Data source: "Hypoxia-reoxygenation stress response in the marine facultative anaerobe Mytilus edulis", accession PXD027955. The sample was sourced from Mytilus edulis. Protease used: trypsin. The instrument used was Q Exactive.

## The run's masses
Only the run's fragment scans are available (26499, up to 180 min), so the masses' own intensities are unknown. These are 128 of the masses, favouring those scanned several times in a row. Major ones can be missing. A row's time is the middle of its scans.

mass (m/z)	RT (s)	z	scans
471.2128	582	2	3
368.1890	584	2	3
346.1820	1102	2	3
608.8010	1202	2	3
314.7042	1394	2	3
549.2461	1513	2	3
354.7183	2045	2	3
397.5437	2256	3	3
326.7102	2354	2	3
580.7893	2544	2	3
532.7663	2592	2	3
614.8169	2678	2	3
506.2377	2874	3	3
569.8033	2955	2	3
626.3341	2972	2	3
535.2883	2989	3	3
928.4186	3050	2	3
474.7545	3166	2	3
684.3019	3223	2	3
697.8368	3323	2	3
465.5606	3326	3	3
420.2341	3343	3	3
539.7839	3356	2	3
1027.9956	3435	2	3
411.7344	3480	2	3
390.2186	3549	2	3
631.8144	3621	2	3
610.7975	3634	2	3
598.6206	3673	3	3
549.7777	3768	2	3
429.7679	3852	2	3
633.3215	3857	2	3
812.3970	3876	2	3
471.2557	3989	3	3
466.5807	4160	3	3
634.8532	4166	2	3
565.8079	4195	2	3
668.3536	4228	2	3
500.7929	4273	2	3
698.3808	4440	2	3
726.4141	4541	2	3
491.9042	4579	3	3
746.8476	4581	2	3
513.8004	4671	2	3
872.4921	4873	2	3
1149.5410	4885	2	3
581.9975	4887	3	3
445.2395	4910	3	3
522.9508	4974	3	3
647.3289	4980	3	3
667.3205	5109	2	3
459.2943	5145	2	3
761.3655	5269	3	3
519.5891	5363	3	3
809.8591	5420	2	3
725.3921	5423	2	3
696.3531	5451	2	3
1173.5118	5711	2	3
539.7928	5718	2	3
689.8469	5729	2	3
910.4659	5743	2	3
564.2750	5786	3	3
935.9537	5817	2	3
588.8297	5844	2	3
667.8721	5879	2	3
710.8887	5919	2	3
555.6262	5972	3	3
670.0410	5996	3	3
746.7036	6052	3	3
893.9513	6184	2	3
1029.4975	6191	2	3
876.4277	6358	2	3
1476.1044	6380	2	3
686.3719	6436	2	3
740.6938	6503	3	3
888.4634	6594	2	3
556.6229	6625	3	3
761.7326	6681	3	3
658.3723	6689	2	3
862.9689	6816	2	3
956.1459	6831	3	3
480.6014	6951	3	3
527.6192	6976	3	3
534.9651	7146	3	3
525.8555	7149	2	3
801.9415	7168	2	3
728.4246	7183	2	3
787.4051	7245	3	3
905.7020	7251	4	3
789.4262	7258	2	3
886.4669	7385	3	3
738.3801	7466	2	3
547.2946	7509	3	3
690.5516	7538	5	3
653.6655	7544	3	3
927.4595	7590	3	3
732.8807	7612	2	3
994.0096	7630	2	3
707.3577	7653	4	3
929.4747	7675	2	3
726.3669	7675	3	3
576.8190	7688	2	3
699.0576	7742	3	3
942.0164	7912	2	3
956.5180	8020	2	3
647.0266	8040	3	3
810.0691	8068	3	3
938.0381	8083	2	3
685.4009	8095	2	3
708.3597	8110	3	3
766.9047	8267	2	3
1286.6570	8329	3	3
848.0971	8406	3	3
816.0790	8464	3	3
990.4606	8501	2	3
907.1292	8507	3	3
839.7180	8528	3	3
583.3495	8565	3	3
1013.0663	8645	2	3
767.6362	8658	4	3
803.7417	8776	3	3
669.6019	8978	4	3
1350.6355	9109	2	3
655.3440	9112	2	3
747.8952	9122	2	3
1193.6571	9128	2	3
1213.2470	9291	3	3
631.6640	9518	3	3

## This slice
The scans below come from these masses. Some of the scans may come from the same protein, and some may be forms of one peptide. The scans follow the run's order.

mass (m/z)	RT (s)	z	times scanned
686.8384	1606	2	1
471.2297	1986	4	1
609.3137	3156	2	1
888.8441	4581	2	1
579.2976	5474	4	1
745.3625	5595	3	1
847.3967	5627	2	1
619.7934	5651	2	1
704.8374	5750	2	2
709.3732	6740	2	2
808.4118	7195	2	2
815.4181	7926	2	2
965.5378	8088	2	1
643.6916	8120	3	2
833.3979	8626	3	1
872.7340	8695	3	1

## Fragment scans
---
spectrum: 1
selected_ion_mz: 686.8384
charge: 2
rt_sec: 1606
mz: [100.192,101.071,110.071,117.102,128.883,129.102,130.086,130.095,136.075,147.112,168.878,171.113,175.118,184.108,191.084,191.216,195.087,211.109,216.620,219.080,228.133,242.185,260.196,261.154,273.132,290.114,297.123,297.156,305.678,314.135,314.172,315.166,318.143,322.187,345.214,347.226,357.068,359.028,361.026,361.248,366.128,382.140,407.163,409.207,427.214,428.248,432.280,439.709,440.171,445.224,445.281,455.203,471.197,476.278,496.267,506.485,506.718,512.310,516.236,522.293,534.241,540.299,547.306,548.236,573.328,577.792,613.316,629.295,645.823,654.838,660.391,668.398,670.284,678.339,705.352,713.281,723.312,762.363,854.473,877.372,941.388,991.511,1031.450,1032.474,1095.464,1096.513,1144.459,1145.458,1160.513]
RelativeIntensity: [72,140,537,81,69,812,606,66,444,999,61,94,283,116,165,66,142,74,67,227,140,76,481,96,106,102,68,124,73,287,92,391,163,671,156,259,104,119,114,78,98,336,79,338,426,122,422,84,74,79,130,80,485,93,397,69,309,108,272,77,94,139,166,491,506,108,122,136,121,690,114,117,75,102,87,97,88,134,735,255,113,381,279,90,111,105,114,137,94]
Assigned peaks: 147.112 y1, 129.102 y1-H2O, 854.473 y8, 654.838 prec-CH4SO++, 322.187 y6-NH3++, 130.086 y1-NH3, 110.071 imm H, 548.236 b10-H2O++, 471.197 b8++, 260.196 y2, 136.075 imm Y, 432.280 y4, 496.267 y9++, 382.140 b3, 506.718 b9++, 219.080 b2, 547.306 y5, 191.084 a2, 318.143 b3-CH4SO, 195.087 int. HG, 762.363 b7-CH4SO, 613.316 y11++, 660.391 y6, 941.388 b8, 1095.464 b10-H2O, 577.792 y10++, 713.281 b6, 455.203 b4-CH4SO, 361.248 y3, 242.185 y2-H2O
Likeliest peptide: M[+15.9949]AYHGHIDATLK (firm, 99%)
From: LRPPRC (MEDL_48051, A0A8S3TNW7)

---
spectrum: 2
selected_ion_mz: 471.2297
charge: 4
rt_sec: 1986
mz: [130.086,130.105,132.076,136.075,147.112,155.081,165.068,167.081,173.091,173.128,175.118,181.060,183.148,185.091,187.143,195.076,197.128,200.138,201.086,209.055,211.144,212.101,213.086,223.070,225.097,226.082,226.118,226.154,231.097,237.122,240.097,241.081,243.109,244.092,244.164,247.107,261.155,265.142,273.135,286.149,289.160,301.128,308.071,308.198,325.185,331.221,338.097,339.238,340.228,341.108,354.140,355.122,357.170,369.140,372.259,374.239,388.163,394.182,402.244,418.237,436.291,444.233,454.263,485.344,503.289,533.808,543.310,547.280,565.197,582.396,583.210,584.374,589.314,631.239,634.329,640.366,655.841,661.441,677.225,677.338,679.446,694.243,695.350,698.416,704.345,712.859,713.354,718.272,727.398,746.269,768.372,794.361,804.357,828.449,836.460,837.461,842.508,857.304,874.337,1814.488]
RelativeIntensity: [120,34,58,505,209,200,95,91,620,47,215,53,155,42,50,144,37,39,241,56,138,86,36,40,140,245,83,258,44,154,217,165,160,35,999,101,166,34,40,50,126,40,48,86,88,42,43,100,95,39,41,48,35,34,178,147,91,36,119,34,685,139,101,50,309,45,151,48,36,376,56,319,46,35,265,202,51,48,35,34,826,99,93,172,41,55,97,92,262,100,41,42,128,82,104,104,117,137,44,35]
Assigned peaks: 244.164 y2, 679.446 y6, 436.291 int. PPIK, 173.091 a2, 136.075 imm Y, 582.396 y5, 226.154 y2-H2O, 201.086 b2, 147.112 y1, 372.259 y3, 130.086 y1-NH3, 842.508 y7, 339.238 int. PIK, 340.228 y6++, 388.163 int. SHY, 308.198 int. PPI, 712.859 y12++, 485.344 y4, 589.314 y10-H2O++, 533.808 y9++, 768.372 y13-NH3++, 354.140 int. ESH, 704.345 y12-NH3++
Likeliest peptide: AEEQDNESHYPPIKPK (firm, 99%)
From: MRPS30 (MEDL_32520, A0A8S3SB90)

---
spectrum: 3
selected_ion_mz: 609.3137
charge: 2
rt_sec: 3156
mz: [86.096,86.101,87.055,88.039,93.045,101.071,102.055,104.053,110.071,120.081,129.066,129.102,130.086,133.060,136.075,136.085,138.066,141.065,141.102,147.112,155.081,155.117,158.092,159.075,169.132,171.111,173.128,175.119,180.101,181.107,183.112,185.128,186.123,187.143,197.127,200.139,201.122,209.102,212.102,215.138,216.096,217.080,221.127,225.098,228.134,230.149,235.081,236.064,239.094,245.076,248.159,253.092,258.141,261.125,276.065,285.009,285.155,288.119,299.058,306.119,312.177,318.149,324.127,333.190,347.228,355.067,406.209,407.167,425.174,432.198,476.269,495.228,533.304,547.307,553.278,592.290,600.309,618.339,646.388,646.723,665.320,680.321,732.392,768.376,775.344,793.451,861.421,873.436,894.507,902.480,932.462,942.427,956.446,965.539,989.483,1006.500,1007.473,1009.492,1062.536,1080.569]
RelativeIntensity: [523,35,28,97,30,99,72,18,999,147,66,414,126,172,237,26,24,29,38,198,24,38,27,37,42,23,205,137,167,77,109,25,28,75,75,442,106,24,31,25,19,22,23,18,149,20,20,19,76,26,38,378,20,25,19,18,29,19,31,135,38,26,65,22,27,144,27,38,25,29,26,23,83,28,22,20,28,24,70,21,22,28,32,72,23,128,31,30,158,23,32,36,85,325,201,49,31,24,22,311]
Assigned peaks: 86.096 imm L/I, 200.139 a2, 129.102 y1-H2O, 989.483 y10, 147.112 y1, 228.134 b2, 130.086 y1-NH3, 102.055 imm E, 932.462 y9, 732.392 y7, 861.421 y8, 285.155 b3, 87.055 a1, 547.307 y5, 347.228 y3, 476.269 y4, 618.339 y6, 288.119 int. AES
Likeliest peptide: NLGAENAAESLK isolated at M+1 (firm, 98%)
From: MRPS30 (MEDL_32520, A0A8S3SB90)

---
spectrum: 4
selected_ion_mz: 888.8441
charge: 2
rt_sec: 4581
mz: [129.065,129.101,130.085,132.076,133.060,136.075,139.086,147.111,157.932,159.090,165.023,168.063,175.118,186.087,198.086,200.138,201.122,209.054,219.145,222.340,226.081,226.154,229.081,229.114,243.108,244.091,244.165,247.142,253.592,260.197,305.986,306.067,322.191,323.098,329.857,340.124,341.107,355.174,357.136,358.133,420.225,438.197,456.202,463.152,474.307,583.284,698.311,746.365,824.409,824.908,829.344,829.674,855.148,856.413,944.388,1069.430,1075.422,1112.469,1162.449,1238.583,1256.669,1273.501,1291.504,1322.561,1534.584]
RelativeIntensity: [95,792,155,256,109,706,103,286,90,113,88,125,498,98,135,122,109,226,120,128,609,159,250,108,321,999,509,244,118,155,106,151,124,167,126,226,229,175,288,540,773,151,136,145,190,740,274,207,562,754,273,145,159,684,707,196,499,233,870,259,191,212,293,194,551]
Assigned peaks: 244.091 int. QD, 1162.449 y9, 129.101 y1-H2O, 420.225 y3, 583.284 y4, 944.388 y7, 136.075 imm Y, 226.081 b2-NH3, 1534.584 y12, 358.133 b3, 1075.422 y8, 243.108 b2, 1291.504 y10, 147.111 y1, 698.311 y5, 829.344 y6, 341.107 b3-NH3, 340.124 b3-H2O, 1273.501 y10-H2O, 260.197 y2, 130.085 y1-NH3
Likeliest peptide: NQDQESMDMDYC[+57.0215]IK (firm, 99%)
From: LRPPRC (MEDL_48051, A0A8S3TNW7)

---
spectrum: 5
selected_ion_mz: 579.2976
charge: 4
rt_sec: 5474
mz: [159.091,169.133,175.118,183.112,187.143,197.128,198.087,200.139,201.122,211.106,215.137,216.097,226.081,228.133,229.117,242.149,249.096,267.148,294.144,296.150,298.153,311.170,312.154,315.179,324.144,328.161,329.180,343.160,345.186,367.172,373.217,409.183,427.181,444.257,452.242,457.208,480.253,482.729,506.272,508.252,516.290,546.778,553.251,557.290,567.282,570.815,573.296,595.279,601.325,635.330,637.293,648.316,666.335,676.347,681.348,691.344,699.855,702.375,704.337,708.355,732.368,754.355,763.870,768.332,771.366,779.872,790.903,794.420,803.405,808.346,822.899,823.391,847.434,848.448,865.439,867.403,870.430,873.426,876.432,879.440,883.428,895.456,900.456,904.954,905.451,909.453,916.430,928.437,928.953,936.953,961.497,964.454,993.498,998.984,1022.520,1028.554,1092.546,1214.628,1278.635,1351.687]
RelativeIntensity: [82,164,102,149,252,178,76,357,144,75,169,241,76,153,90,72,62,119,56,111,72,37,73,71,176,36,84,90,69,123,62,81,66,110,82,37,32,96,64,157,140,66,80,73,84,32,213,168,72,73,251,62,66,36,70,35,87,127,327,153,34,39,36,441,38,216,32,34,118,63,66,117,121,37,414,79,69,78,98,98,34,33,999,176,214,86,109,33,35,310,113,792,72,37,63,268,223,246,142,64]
Assigned peaks: 900.456 y8-CH4SO, 964.454 y8, 768.332 y6, 704.337 y6-CH4SO, 936.953 y15++, 1028.554 y9-CH4SO, 187.143 a2, 637.293 y5, 1214.628 y10-CH4SO, 1092.546 y9, 905.451 y15-CH4SO++ isotope, 573.296 y5-CH4SO, 197.128 b2-H2O, 904.954 y15-CH4SO++, 215.137 b2, 508.252 y4, 708.355 y11++, 1278.635 y10, 367.172 int. TQH, 803.405 y7-CH4SO, 961.497 y16-CH4SO++, 444.257 y4-CH4SO, 175.118 y1, 879.440 y14++, 482.729 y8++, 343.160 int. NLD, 329.180 b3, 159.091 imm W, 409.183 y3, 553.251 int. TQHW, 867.403 y7, 312.154 b3-NH3, 557.290 b5, 993.498 y16++, 870.430 y14-H2O++, 345.186 y3-CH4SO, 546.778 y9++, 822.899 y13++, 1351.687 y11-CH4SO, 311.170 b3-H2O, 457.208 int. PVME, 763.870 y12-NH3++, 676.347 y11-CH4SO++, 928.437 y15-NH3++, 895.456 b15-NH3++, 480.253 int. LTQH, 790.903 y13-CH4SO++
Likeliest peptide: LTNLDLTQHWKPVMEVM[+15.9949]SR (firm, 99%)
From: LRPPRC (MEDL_48051, A0A8S3TNW7)

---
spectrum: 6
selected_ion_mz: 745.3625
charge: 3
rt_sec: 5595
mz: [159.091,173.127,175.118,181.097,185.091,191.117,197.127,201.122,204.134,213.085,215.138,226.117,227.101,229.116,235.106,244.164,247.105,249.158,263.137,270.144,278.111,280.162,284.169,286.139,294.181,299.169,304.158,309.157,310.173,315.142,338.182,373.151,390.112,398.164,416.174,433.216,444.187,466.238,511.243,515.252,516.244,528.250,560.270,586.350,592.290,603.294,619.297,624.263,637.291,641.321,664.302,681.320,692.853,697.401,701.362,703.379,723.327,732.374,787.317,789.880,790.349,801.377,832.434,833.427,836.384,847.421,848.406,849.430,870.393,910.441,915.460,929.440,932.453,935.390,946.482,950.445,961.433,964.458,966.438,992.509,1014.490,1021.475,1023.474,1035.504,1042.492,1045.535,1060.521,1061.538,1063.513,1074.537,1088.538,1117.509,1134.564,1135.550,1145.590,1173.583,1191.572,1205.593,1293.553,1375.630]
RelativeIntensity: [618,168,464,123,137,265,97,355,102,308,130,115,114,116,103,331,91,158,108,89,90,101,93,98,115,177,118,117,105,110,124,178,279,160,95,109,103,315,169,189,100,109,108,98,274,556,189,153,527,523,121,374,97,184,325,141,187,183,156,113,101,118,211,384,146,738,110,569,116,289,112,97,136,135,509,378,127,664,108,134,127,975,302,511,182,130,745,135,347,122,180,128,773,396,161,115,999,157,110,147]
Assigned peaks: 1021.475 y8, 1134.564 y9, 964.458 y7, 849.430 y6, 603.294 y4, 637.291 b6-H2O, 175.118 y1, 466.238 y3, 373.151 int. QPM[+15.9949], 511.243 y8++, 1205.593 y10, 338.182 y2, 226.117 b2, 528.250 int. VHQY, 444.187 int. PM[+15.9949]QA, 286.139 int. LGD
Likeliest peptide: QPVSDQPM[+15.9949]QALGDFVHQYR isolated at M+2 (good, 85%)
From: LRPPRC (MEDL_48051, A0A8S3TNW7)

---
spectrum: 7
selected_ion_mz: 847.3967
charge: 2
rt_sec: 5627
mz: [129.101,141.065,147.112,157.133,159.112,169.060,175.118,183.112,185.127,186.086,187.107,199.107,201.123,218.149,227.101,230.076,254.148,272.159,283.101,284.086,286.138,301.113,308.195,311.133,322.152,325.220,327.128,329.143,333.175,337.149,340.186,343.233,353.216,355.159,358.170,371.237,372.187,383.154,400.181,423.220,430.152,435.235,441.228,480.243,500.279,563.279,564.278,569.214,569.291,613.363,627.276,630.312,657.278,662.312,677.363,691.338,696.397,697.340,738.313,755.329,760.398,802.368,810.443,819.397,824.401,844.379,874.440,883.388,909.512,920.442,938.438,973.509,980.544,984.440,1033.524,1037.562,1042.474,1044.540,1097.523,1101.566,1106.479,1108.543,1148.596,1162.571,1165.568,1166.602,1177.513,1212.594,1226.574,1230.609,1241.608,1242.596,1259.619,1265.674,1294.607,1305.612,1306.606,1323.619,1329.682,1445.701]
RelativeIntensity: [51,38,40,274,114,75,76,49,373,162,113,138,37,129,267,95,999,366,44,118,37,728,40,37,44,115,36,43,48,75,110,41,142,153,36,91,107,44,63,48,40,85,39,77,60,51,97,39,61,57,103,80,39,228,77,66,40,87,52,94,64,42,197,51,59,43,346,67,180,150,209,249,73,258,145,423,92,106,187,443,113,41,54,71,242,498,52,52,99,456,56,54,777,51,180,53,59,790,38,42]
Assigned peaks: 301.113 b3, 1230.609 y11-CH4SO, 1101.566 y10-CH4SO, 874.440 y7-CH4SO, 973.509 y8-CH4SO, 1165.568 y10, 938.438 y7, 1294.607 y11, 186.086 b2, 284.086 b3-NH3, 372.187 a4, 1044.540 y9-CH4SO, 564.278 y4, 371.237 y3-CH4SO, 697.340 y12++, 435.235 y3, 677.363 y5, 175.118 y1, 169.060 b2-NH3, 760.398 y6-CH4SO, 400.181 b4, 500.279 y4-CH4SO, 824.401 y6, 613.363 y5-CH4SO, 322.152 y2, 283.101 b3-H2O, 383.154 b4-NH3, 1108.543 y9, 569.214 b6-NH3, 657.278 b7, 1329.682 y12-CH4SO
Likeliest peptide: ANDVEGAVNM[+15.9949]LELM[+15.9949]R (firm, 99%)
From: LRPPRC (MEDL_48051, A0A8S3TNW7)

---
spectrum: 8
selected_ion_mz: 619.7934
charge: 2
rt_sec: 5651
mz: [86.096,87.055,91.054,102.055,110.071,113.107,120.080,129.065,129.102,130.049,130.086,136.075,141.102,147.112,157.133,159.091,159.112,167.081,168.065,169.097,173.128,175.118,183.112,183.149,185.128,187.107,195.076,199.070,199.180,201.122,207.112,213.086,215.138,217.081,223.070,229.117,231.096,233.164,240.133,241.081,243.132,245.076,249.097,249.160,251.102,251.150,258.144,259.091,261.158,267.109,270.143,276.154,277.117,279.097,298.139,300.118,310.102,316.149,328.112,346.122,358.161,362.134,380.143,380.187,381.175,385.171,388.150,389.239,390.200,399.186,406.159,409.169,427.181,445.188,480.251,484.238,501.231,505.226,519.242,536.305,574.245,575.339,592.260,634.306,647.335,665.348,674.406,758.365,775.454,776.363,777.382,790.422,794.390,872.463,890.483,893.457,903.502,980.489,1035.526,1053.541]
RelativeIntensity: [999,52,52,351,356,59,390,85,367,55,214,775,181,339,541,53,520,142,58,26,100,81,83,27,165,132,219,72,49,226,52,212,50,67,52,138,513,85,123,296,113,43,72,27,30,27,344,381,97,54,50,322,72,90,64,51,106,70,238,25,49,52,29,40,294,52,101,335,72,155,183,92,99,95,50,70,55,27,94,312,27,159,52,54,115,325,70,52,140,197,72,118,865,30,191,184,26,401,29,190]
Assigned peaks: none made
Likeliest peptide: not identified

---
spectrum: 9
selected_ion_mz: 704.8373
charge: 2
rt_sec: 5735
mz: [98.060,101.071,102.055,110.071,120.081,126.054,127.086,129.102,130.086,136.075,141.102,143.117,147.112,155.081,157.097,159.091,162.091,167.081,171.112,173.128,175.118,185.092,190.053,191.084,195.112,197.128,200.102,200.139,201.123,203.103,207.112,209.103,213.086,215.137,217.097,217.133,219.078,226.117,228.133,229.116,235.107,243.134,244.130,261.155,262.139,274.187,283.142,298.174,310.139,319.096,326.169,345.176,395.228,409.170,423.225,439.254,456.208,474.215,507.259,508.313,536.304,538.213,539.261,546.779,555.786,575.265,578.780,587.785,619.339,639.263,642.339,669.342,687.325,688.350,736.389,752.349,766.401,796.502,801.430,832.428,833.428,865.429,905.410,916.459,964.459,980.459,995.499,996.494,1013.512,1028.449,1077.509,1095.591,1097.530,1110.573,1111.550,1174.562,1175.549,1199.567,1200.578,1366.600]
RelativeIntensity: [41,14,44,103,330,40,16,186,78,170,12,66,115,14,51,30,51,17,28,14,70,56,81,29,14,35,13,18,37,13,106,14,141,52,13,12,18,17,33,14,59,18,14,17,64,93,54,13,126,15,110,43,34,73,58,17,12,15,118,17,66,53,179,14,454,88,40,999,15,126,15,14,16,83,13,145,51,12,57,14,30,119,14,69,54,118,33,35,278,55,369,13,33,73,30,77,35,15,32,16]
Assigned peaks: 587.785 y10++, 555.786 y10-CH4SO++, 1077.509 y9, 120.081 imm F, 1013.512 y9-CH4SO, 129.102 y1-H2O, 539.261 y9++, 752.349 y6, 213.086 int. PD, 310.139 int. PPD, 639.263 y5, 865.429 y7, 980.459 y8, 507.259 y9-CH4SO++, 147.112 y1, 326.169 int. PDI, 207.112 a2, 575.265 y5-CH4SO, 688.350 y6-CH4SO, 130.086 y1-NH3, 1174.562 y10, 409.170 y3, 916.459 y8-CH4SO, 536.304 int. PPDIL, 262.139 y2, 235.107 b2, 423.225 int. PPDI, 801.430 y7-CH4SO, 185.092 int. SP, 538.213 y4, 215.137 int. LT, 157.097 int. SP-CO, 102.055 imm E, 345.176 y3-CH4SO, 578.780 y10-H2O++, 201.123 int. DI-CO, 197.128 int. LT-H2O, 439.254 int. PDIL, 167.081 int. SP-H2O, 474.215 y4-CH4SO, 229.116 int. DI, 195.112 int. PP, 244.130 y2-H2O, 669.342 int. PDILTE, 217.097 b2-H2O
Likeliest peptide: FSPPDILTEM[+15.9949]DK (firm, 99%)
From: LRPPRC (MEDL_48051, A0A8S3TNW7)

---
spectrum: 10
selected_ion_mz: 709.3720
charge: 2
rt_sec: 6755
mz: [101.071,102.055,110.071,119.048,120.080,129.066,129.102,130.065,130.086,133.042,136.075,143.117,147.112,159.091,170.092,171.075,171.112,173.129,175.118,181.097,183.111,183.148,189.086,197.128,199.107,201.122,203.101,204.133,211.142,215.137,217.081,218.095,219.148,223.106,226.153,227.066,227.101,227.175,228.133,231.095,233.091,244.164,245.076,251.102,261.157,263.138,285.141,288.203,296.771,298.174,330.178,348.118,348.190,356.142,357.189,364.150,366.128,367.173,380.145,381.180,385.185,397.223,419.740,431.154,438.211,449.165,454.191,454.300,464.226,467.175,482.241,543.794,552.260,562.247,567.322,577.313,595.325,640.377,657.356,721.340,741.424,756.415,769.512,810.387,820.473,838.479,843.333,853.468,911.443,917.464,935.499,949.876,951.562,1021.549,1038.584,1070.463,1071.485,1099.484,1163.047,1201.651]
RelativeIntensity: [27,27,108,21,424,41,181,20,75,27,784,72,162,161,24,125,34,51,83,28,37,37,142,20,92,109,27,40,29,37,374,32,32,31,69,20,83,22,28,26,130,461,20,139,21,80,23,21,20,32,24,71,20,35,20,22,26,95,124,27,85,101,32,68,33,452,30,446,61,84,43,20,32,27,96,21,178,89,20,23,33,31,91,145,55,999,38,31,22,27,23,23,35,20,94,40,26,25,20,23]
Assigned peaks: 838.479 y7, 136.075 imm Y, 244.164 y2, 449.165 b4-H2O, 454.300 y4, 217.081 b2, 129.102 y1-H2O, 595.325 int. PTWPL, 147.112 y1, 159.091 imm W, 189.086 a2, 251.102 int. YS, 233.091 int. YS-H2O, 380.145 b3, 201.122 int. SI, 397.223 int. WPL, 367.173 int. PTW-H2O, 1038.584 y9, 199.107 int. PT, 640.377 y5, 385.185 int. PTW, 467.175 b4, 130.086 y1-NH3, 348.118 int. DYS-H2O, 226.153 y2-H2O, 820.473 y7-H2O, 173.129 int. SI-CO, 482.241 int. PTWP, 183.148 int. IP-CO, 183.111 int. SI-H2O, 951.562 y8, 171.112 int. PT-CO, 741.424 y6, 419.740 y7++, 298.174 int. SIP, 223.106 int. YS-CO, 211.142 int. IP, 181.097 int. PT-H2O, 562.247 b5-H2O, 366.128 int. DYS, 1201.651 y10
Likeliest peptide: TDYSIPTWPLPK (firm, 99%)
From: MRPS30 (MEDL_32520, A0A8S3SB90)

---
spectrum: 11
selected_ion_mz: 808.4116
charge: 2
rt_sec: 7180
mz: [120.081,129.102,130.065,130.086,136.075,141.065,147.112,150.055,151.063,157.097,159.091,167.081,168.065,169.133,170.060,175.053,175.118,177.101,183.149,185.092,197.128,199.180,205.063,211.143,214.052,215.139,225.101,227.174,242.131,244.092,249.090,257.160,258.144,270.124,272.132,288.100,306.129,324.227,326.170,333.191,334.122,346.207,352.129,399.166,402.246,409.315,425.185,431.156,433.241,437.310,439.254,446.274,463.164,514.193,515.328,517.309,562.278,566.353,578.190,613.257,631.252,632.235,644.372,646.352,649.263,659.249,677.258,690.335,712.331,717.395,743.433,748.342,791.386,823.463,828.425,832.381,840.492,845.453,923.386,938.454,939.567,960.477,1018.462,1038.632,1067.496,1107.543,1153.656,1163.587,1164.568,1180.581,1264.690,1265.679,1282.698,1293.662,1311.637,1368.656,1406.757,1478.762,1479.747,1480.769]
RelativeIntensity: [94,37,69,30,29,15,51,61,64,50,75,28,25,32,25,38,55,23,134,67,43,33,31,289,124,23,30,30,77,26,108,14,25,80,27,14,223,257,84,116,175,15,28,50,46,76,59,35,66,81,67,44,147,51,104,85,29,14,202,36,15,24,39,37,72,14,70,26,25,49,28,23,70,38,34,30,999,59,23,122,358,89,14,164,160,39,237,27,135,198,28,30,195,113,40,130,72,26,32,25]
Assigned peaks: 840.492 y7, 939.567 y8, 1153.656 y10, 306.129 a2, 578.190 b4, 1282.698 y11, 334.122 b2, 1038.632 y9, 463.164 b3, 515.328 y4, 326.170 int. PVE, 270.124 b2-CH4SO, 159.091 imm W, 649.263 a5, 677.258 b5, 439.254 int. PVEI, 175.118 y1, 514.193 b4-CH4SO, 399.166 b3-CH4SO, 402.246 y3, 197.128 int. VP, 644.372 y5, 823.463 y7-NH3, 613.257 b5-CH4SO, 431.156 int. WED, 199.180 int. II-CO, 169.133 int. VP-CO, 1265.679 y11-NH3, 227.174 int. II, 743.433 y6, 1264.690 y11-H2O, 272.132 y2-NH3, 712.331 b6-CH4SO, 659.249 b5-H2O
Likeliest peptide: M[+15.9949]WEDVVPVEIINR (firm, 99%)
From: LRPPRC (MEDL_48051, A0A8S3TNW7)

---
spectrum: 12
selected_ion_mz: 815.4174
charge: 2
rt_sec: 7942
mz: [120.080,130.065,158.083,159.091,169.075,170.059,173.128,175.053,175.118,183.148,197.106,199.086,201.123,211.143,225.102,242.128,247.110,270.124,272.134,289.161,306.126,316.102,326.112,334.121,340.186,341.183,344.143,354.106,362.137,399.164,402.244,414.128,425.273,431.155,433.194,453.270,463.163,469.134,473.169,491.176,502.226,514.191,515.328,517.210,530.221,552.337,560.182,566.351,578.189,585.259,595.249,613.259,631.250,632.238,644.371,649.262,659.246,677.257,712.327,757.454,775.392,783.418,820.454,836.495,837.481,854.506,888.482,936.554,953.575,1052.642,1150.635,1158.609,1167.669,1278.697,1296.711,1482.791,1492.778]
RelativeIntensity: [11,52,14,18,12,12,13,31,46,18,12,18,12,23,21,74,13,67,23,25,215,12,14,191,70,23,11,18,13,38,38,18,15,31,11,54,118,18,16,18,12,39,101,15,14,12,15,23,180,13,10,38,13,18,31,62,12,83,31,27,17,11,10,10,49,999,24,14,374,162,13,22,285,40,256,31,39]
Compared with scan 11, the neutral mass is about 14.01 Da heavier. Shared peaks include that scan's b2, b3, b4, b5, y1, y3 and y4. Moved by the same mass: scan 11's y6 to 757.454, y7 to 854.506, y8 to 953.575, y9 to 1052.642, y10 to 1167.669.
Assigned peaks: 854.506 y7, 953.575 y8, 1167.669 y10, 1296.711 y11, 306.126 a2, 334.121 b2, 578.189 b4, 1052.642 y9, 463.163 b3, 515.328 y4, 677.257 b5, 340.186 int. PVE[+14.0157], 270.124 b2-CH4SO, 649.262 a5, 453.270 int. PVE[+14.0157]I, 837.481 y7-NH3, 175.118 y1, 1278.697 y11-H2O, 514.191 b4-CH4SO, 402.244 y3, 399.164 b3-CH4SO, 613.259 b5-CH4SO, 1482.791 y12, 431.155 int. WED, 712.327 b6-CH4SO, 757.454 y6, 289.161 y2, 272.134 y2-NH3, 566.351 int. PVE[+14.0157]II, 159.091 imm W, 560.182 b4-H2O, 530.221 int. WEDV, 936.554 y8-NH3, 1150.635 y10-NH3, 659.246 b5-H2O, 344.143 int. EDV, 783.418 prec-CH4SO++, 836.495 y7-H2O
Likeliest peptide: M[+15.9949]WEDVVPVE[+14.0157]IINR (tentative, 60%)
From: LRPPRC (MEDL_48051, A0A8S3TNW7), if the peptide is right

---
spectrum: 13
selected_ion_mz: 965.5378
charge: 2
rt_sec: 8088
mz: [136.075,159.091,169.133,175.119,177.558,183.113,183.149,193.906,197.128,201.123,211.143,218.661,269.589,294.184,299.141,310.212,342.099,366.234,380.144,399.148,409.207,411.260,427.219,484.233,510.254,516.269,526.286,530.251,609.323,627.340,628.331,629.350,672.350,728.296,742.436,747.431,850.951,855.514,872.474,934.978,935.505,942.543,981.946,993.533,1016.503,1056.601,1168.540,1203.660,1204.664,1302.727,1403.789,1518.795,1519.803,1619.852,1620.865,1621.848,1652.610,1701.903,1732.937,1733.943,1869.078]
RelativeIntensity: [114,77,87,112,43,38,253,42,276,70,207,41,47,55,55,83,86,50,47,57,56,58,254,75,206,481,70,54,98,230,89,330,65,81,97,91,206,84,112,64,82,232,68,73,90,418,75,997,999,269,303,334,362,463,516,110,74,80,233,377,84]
Assigned peaks: 1204.664 y10 isotope, 1203.660 y10, 1620.865 y14 isotope, 516.269 y4, 1619.852 y14, 1056.601 y9, 1733.943 y15 isotope, 1519.803 y13 isotope, 1518.795 y13, 629.350 y5, 1403.789 y12, 197.128 b2, 1302.727 y11, 427.219 int. PLTD, 183.149 int. PL-CO, 1732.937 y15, 942.543 y8, 627.340 b6, 211.143 int. PL, 175.119 y1, 609.323 b6-H2O, 742.436 y6, 169.133 a2, 855.514 y7, 310.212 b3, 526.286 b5, 201.123 int. TV, 411.260 b4, 183.113 int. TV-H2O
Likeliest peptide: VPLTDTVFNSLIIGHFR isolated at M+1 (firm, 99%)
From: LRPPRC (MEDL_48051, A0A8S3TNW7)

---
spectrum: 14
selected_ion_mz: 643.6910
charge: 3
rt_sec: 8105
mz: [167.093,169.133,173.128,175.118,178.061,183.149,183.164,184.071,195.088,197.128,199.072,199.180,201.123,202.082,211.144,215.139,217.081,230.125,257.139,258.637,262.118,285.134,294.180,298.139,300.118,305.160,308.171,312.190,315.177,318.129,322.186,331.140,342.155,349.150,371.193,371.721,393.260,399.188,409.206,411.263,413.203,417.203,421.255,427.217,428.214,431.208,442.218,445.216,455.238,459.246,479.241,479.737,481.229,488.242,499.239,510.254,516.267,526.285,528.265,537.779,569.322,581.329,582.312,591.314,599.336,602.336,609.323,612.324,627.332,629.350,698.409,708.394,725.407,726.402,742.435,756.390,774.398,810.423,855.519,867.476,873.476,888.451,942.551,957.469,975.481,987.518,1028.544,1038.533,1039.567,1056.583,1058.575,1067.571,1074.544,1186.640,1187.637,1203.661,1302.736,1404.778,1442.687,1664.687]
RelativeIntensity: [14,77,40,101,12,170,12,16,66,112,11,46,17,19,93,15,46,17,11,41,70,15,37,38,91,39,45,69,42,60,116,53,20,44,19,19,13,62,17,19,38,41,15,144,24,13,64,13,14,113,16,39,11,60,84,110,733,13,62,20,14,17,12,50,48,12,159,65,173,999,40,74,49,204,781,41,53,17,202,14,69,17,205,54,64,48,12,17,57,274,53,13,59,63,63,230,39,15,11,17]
Assigned peaks: 629.350 y5, 742.435 y6, 516.267 y4, 1056.583 y9, 1203.661 y10, 942.551 y8, 726.402 b7, 855.519 y7, 627.332 b6, 183.149 int. PL-CO, 609.323 b6-H2O, 427.217 int. PLTD, 322.186 y2, 459.246 y3, 197.128 b2, 175.118 y1, 211.144 int. PL, 300.118 int. TDT-H2O, 499.239 y4-NH3, 169.133 a2, 708.394 b7-H2O, 262.118 int. FN, 312.190 int. PLT, 873.476 b8, 195.088 int. GH, 612.324 y5-NH3, 442.218 y3-NH3, 1187.637 b11, 1186.640 y10-NH3, 528.265 int. PLTDT, 318.129 int. TDT, 1074.544 b10, 1039.567 y9-NH3, 331.140 int. FNS-H2O, 725.407 y6-NH3, 599.336 a6, 987.518 b9, 217.081 int. TD, 308.171 int. IGH, 349.150 int. FNS, 315.177 y5++, 258.637 y4++, 698.409 a7, 173.128 int. TV-CO, 305.160 y2-NH3, 1302.736 y11, 294.180 int. PLT-H2O, 342.155 int. GHF, 371.721 y6++, 202.082 int. NS, 411.263 b4, 201.123 int. TV, 810.423 y14++, 230.125 y3++, 184.071 int. NS-H2O, 421.255 int. IIGH, 285.134 int. HF, 215.139 int. LT, 167.093 int. GH-CO, 455.238 int. IGHF, 526.285 b5, 602.336 y10++, 257.139 int. HF-CO, 199.072 int. TD-H2O
Likeliest peptide: VPLTDTVFNSLIIGHFR (good, 95%)
From: LRPPRC (MEDL_48051, A0A8S3TNW7)

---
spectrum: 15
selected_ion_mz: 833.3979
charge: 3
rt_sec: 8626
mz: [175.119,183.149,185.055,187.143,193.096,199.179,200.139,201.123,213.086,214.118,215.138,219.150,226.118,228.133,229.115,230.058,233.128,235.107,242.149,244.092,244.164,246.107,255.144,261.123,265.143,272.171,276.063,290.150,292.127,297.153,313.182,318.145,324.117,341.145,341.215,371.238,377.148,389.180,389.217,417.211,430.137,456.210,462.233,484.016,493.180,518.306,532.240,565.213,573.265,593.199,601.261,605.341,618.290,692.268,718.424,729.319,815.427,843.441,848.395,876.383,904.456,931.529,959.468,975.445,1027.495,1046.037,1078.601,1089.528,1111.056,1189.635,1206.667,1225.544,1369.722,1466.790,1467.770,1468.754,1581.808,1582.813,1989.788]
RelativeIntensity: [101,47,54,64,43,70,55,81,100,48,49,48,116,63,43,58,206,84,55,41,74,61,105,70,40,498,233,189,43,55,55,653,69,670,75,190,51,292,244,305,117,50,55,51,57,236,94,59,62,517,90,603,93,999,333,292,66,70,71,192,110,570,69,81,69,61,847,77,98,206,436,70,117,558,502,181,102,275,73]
Assigned peaks: 692.268 b6, 1078.601 y9, 341.145 int. PQD, 318.145 int. PGY, 605.341 y5, 931.529 y8, 1466.790 y12, 593.199 b5, 272.171 y2, 1206.667 y10, 718.424 y6, 417.211 int. PGYV, 729.319 int. PQDPYQ, 389.180 int. PYQ, 518.306 y4, 276.063 b2, 233.128 int. PY-CO, 1189.635 y10-NH3, 371.238 y3, 1369.722 y11, 430.137 b4, 226.118 int. PQ, 255.144 y2-NH3, 1581.808 y13, 175.119 y1, 213.086 int. DP, 601.261 int. PQDPY, 235.107 int. SF, 201.123 int. LS, 261.123 int. PY, 815.427 y7-NH3, 228.133 int. NL, 462.233 int. NLSF, 200.139 int. NL-CO, 214.118 int. VN, 292.127 int. YQ, 244.092 int. QD
Likeliest peptide: C[+57.0215]DPGYVPQDPYQFVNLSFVPR (firm, 99%)
From: MRPS30 (MEDL_32520, A0A8S3SB90)

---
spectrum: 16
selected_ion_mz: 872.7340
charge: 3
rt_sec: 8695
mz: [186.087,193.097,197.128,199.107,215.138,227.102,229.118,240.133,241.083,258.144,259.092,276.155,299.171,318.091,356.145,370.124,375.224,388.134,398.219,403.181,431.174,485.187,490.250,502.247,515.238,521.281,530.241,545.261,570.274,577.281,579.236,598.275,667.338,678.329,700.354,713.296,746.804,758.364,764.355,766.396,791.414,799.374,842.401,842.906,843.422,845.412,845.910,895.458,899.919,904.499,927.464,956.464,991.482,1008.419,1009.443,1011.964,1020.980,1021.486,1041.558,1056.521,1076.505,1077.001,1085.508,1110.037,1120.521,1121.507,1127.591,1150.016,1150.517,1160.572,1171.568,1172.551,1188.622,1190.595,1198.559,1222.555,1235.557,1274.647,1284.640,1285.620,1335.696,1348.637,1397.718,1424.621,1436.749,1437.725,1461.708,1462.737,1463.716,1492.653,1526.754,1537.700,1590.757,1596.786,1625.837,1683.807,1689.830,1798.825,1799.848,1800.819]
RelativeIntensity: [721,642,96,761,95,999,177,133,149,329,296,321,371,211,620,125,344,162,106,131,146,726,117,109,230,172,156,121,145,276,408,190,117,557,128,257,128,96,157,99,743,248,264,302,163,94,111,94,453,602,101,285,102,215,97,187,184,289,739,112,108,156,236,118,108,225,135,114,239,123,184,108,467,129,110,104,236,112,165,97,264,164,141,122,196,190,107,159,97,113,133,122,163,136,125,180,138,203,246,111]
Assigned peaks: 791.414 y7, 1041.558 y9, 485.187 int. PEEE, 193.097 a2, 356.145 int. PEE, 904.499 y8, 678.329 y6, 1188.622 y10, 899.919 y15++, 375.224 y3, 258.144 y2-H2O, 276.155 y2, 842.906 y14++ isotope, 1021.486 y17++ isotope, 956.464 y16++, 577.281 y5, 842.401 y14++, 1335.696 y11, 713.296 int. PEEEID, 799.374 y20+++, 1150.517 y19++ isotope, 1085.508 y18++, 1235.557 b21++, 1798.825 y15, 1436.749 y12, 598.275 int. PEEEI, 1011.964 y17-H2O++, 1020.980 y17++, 1683.807 y14, 521.281 y9++, 388.134 int. EEE, 1077.001 y18-NH3++, 431.174 int. SDVE, 1596.786 y13, 403.181 int. TSDV, 370.124 int. EEE-H2O, 490.250 y4, 1150.016 y19++, 1198.559 y20++, 1076.505 y18-H2O++, 398.219 int. FHL
Likeliest peptide: GYPEEEIDSC[+57.0215]TFFHLLTSDVEK (firm, 99%)
From: LRPPRC (MEDL_48051, A0A8S3TNW7)

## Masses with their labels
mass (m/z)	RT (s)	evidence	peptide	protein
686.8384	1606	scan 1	M[+15.9949]AYHGHIDATLK	LRPPRC (A0A8S3TNW7)
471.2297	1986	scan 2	AEEQDNESHYPPIKPK	MRPS30 (A0A8S3SB90)
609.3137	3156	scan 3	NLGAENAAESLK isolated at M+1	MRPS30 (A0A8S3SB90)
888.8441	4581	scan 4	NQDQESMDMDYC[+57.0215]IK	LRPPRC (A0A8S3TNW7)
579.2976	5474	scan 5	LTNLDLTQHWKPVMEVM[+15.9949]SR	LRPPRC (A0A8S3TNW7)
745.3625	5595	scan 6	QPVSDQPM[+15.9949]QALGDFVHQYR isolated at M+2	LRPPRC (A0A8S3TNW7)
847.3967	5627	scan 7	ANDVEGAVNM[+15.9949]LELM[+15.9949]R	LRPPRC (A0A8S3TNW7)
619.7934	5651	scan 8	not assigned	-
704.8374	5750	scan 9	FSPPDILTEM[+15.9949]DK	LRPPRC (A0A8S3TNW7)
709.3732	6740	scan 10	TDYSIPTWPLPK	MRPS30 (A0A8S3SB90)
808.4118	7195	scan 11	M[+15.9949]WEDVVPVEIINR	LRPPRC (A0A8S3TNW7)
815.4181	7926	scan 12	M[+15.9949]WEDVVPVE[+14.0157]IINR (uncertain)	LRPPRC (A0A8S3TNW7), if the peptide is right
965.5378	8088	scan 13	VPLTDTVFNSLIIGHFR isolated at M+1	LRPPRC (A0A8S3TNW7)
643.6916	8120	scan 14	VPLTDTVFNSLIIGHFR	LRPPRC (A0A8S3TNW7)
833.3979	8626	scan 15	C[+57.0215]DPGYVPQDPYQFVNLSFVPR	MRPS30 (A0A8S3SB90)
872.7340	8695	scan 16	GYPEEEIDSC[+57.0215]TFFHLLTSDVEK	LRPPRC (A0A8S3TNW7)

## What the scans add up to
- Scans 1, 4, 5, 6, 7, 9, 11, 13, 14 and 16: 9 peptides of LRPPRC (MEDL_48051, A0A8S3TNW7). These scans cover residues 69-87, 168-179, 217-248, 338-362, 387-400, 492-513 and 533-551 of its 1488 residues. Scan 12 may belong here too.
- Scans 2, 3, 10 and 15: 4 peptides of MRPS30 (MEDL_32520, A0A8S3SB90). These scans cover residues 35-50, 232-243, 305-325 and 336-347 of its 491 residues.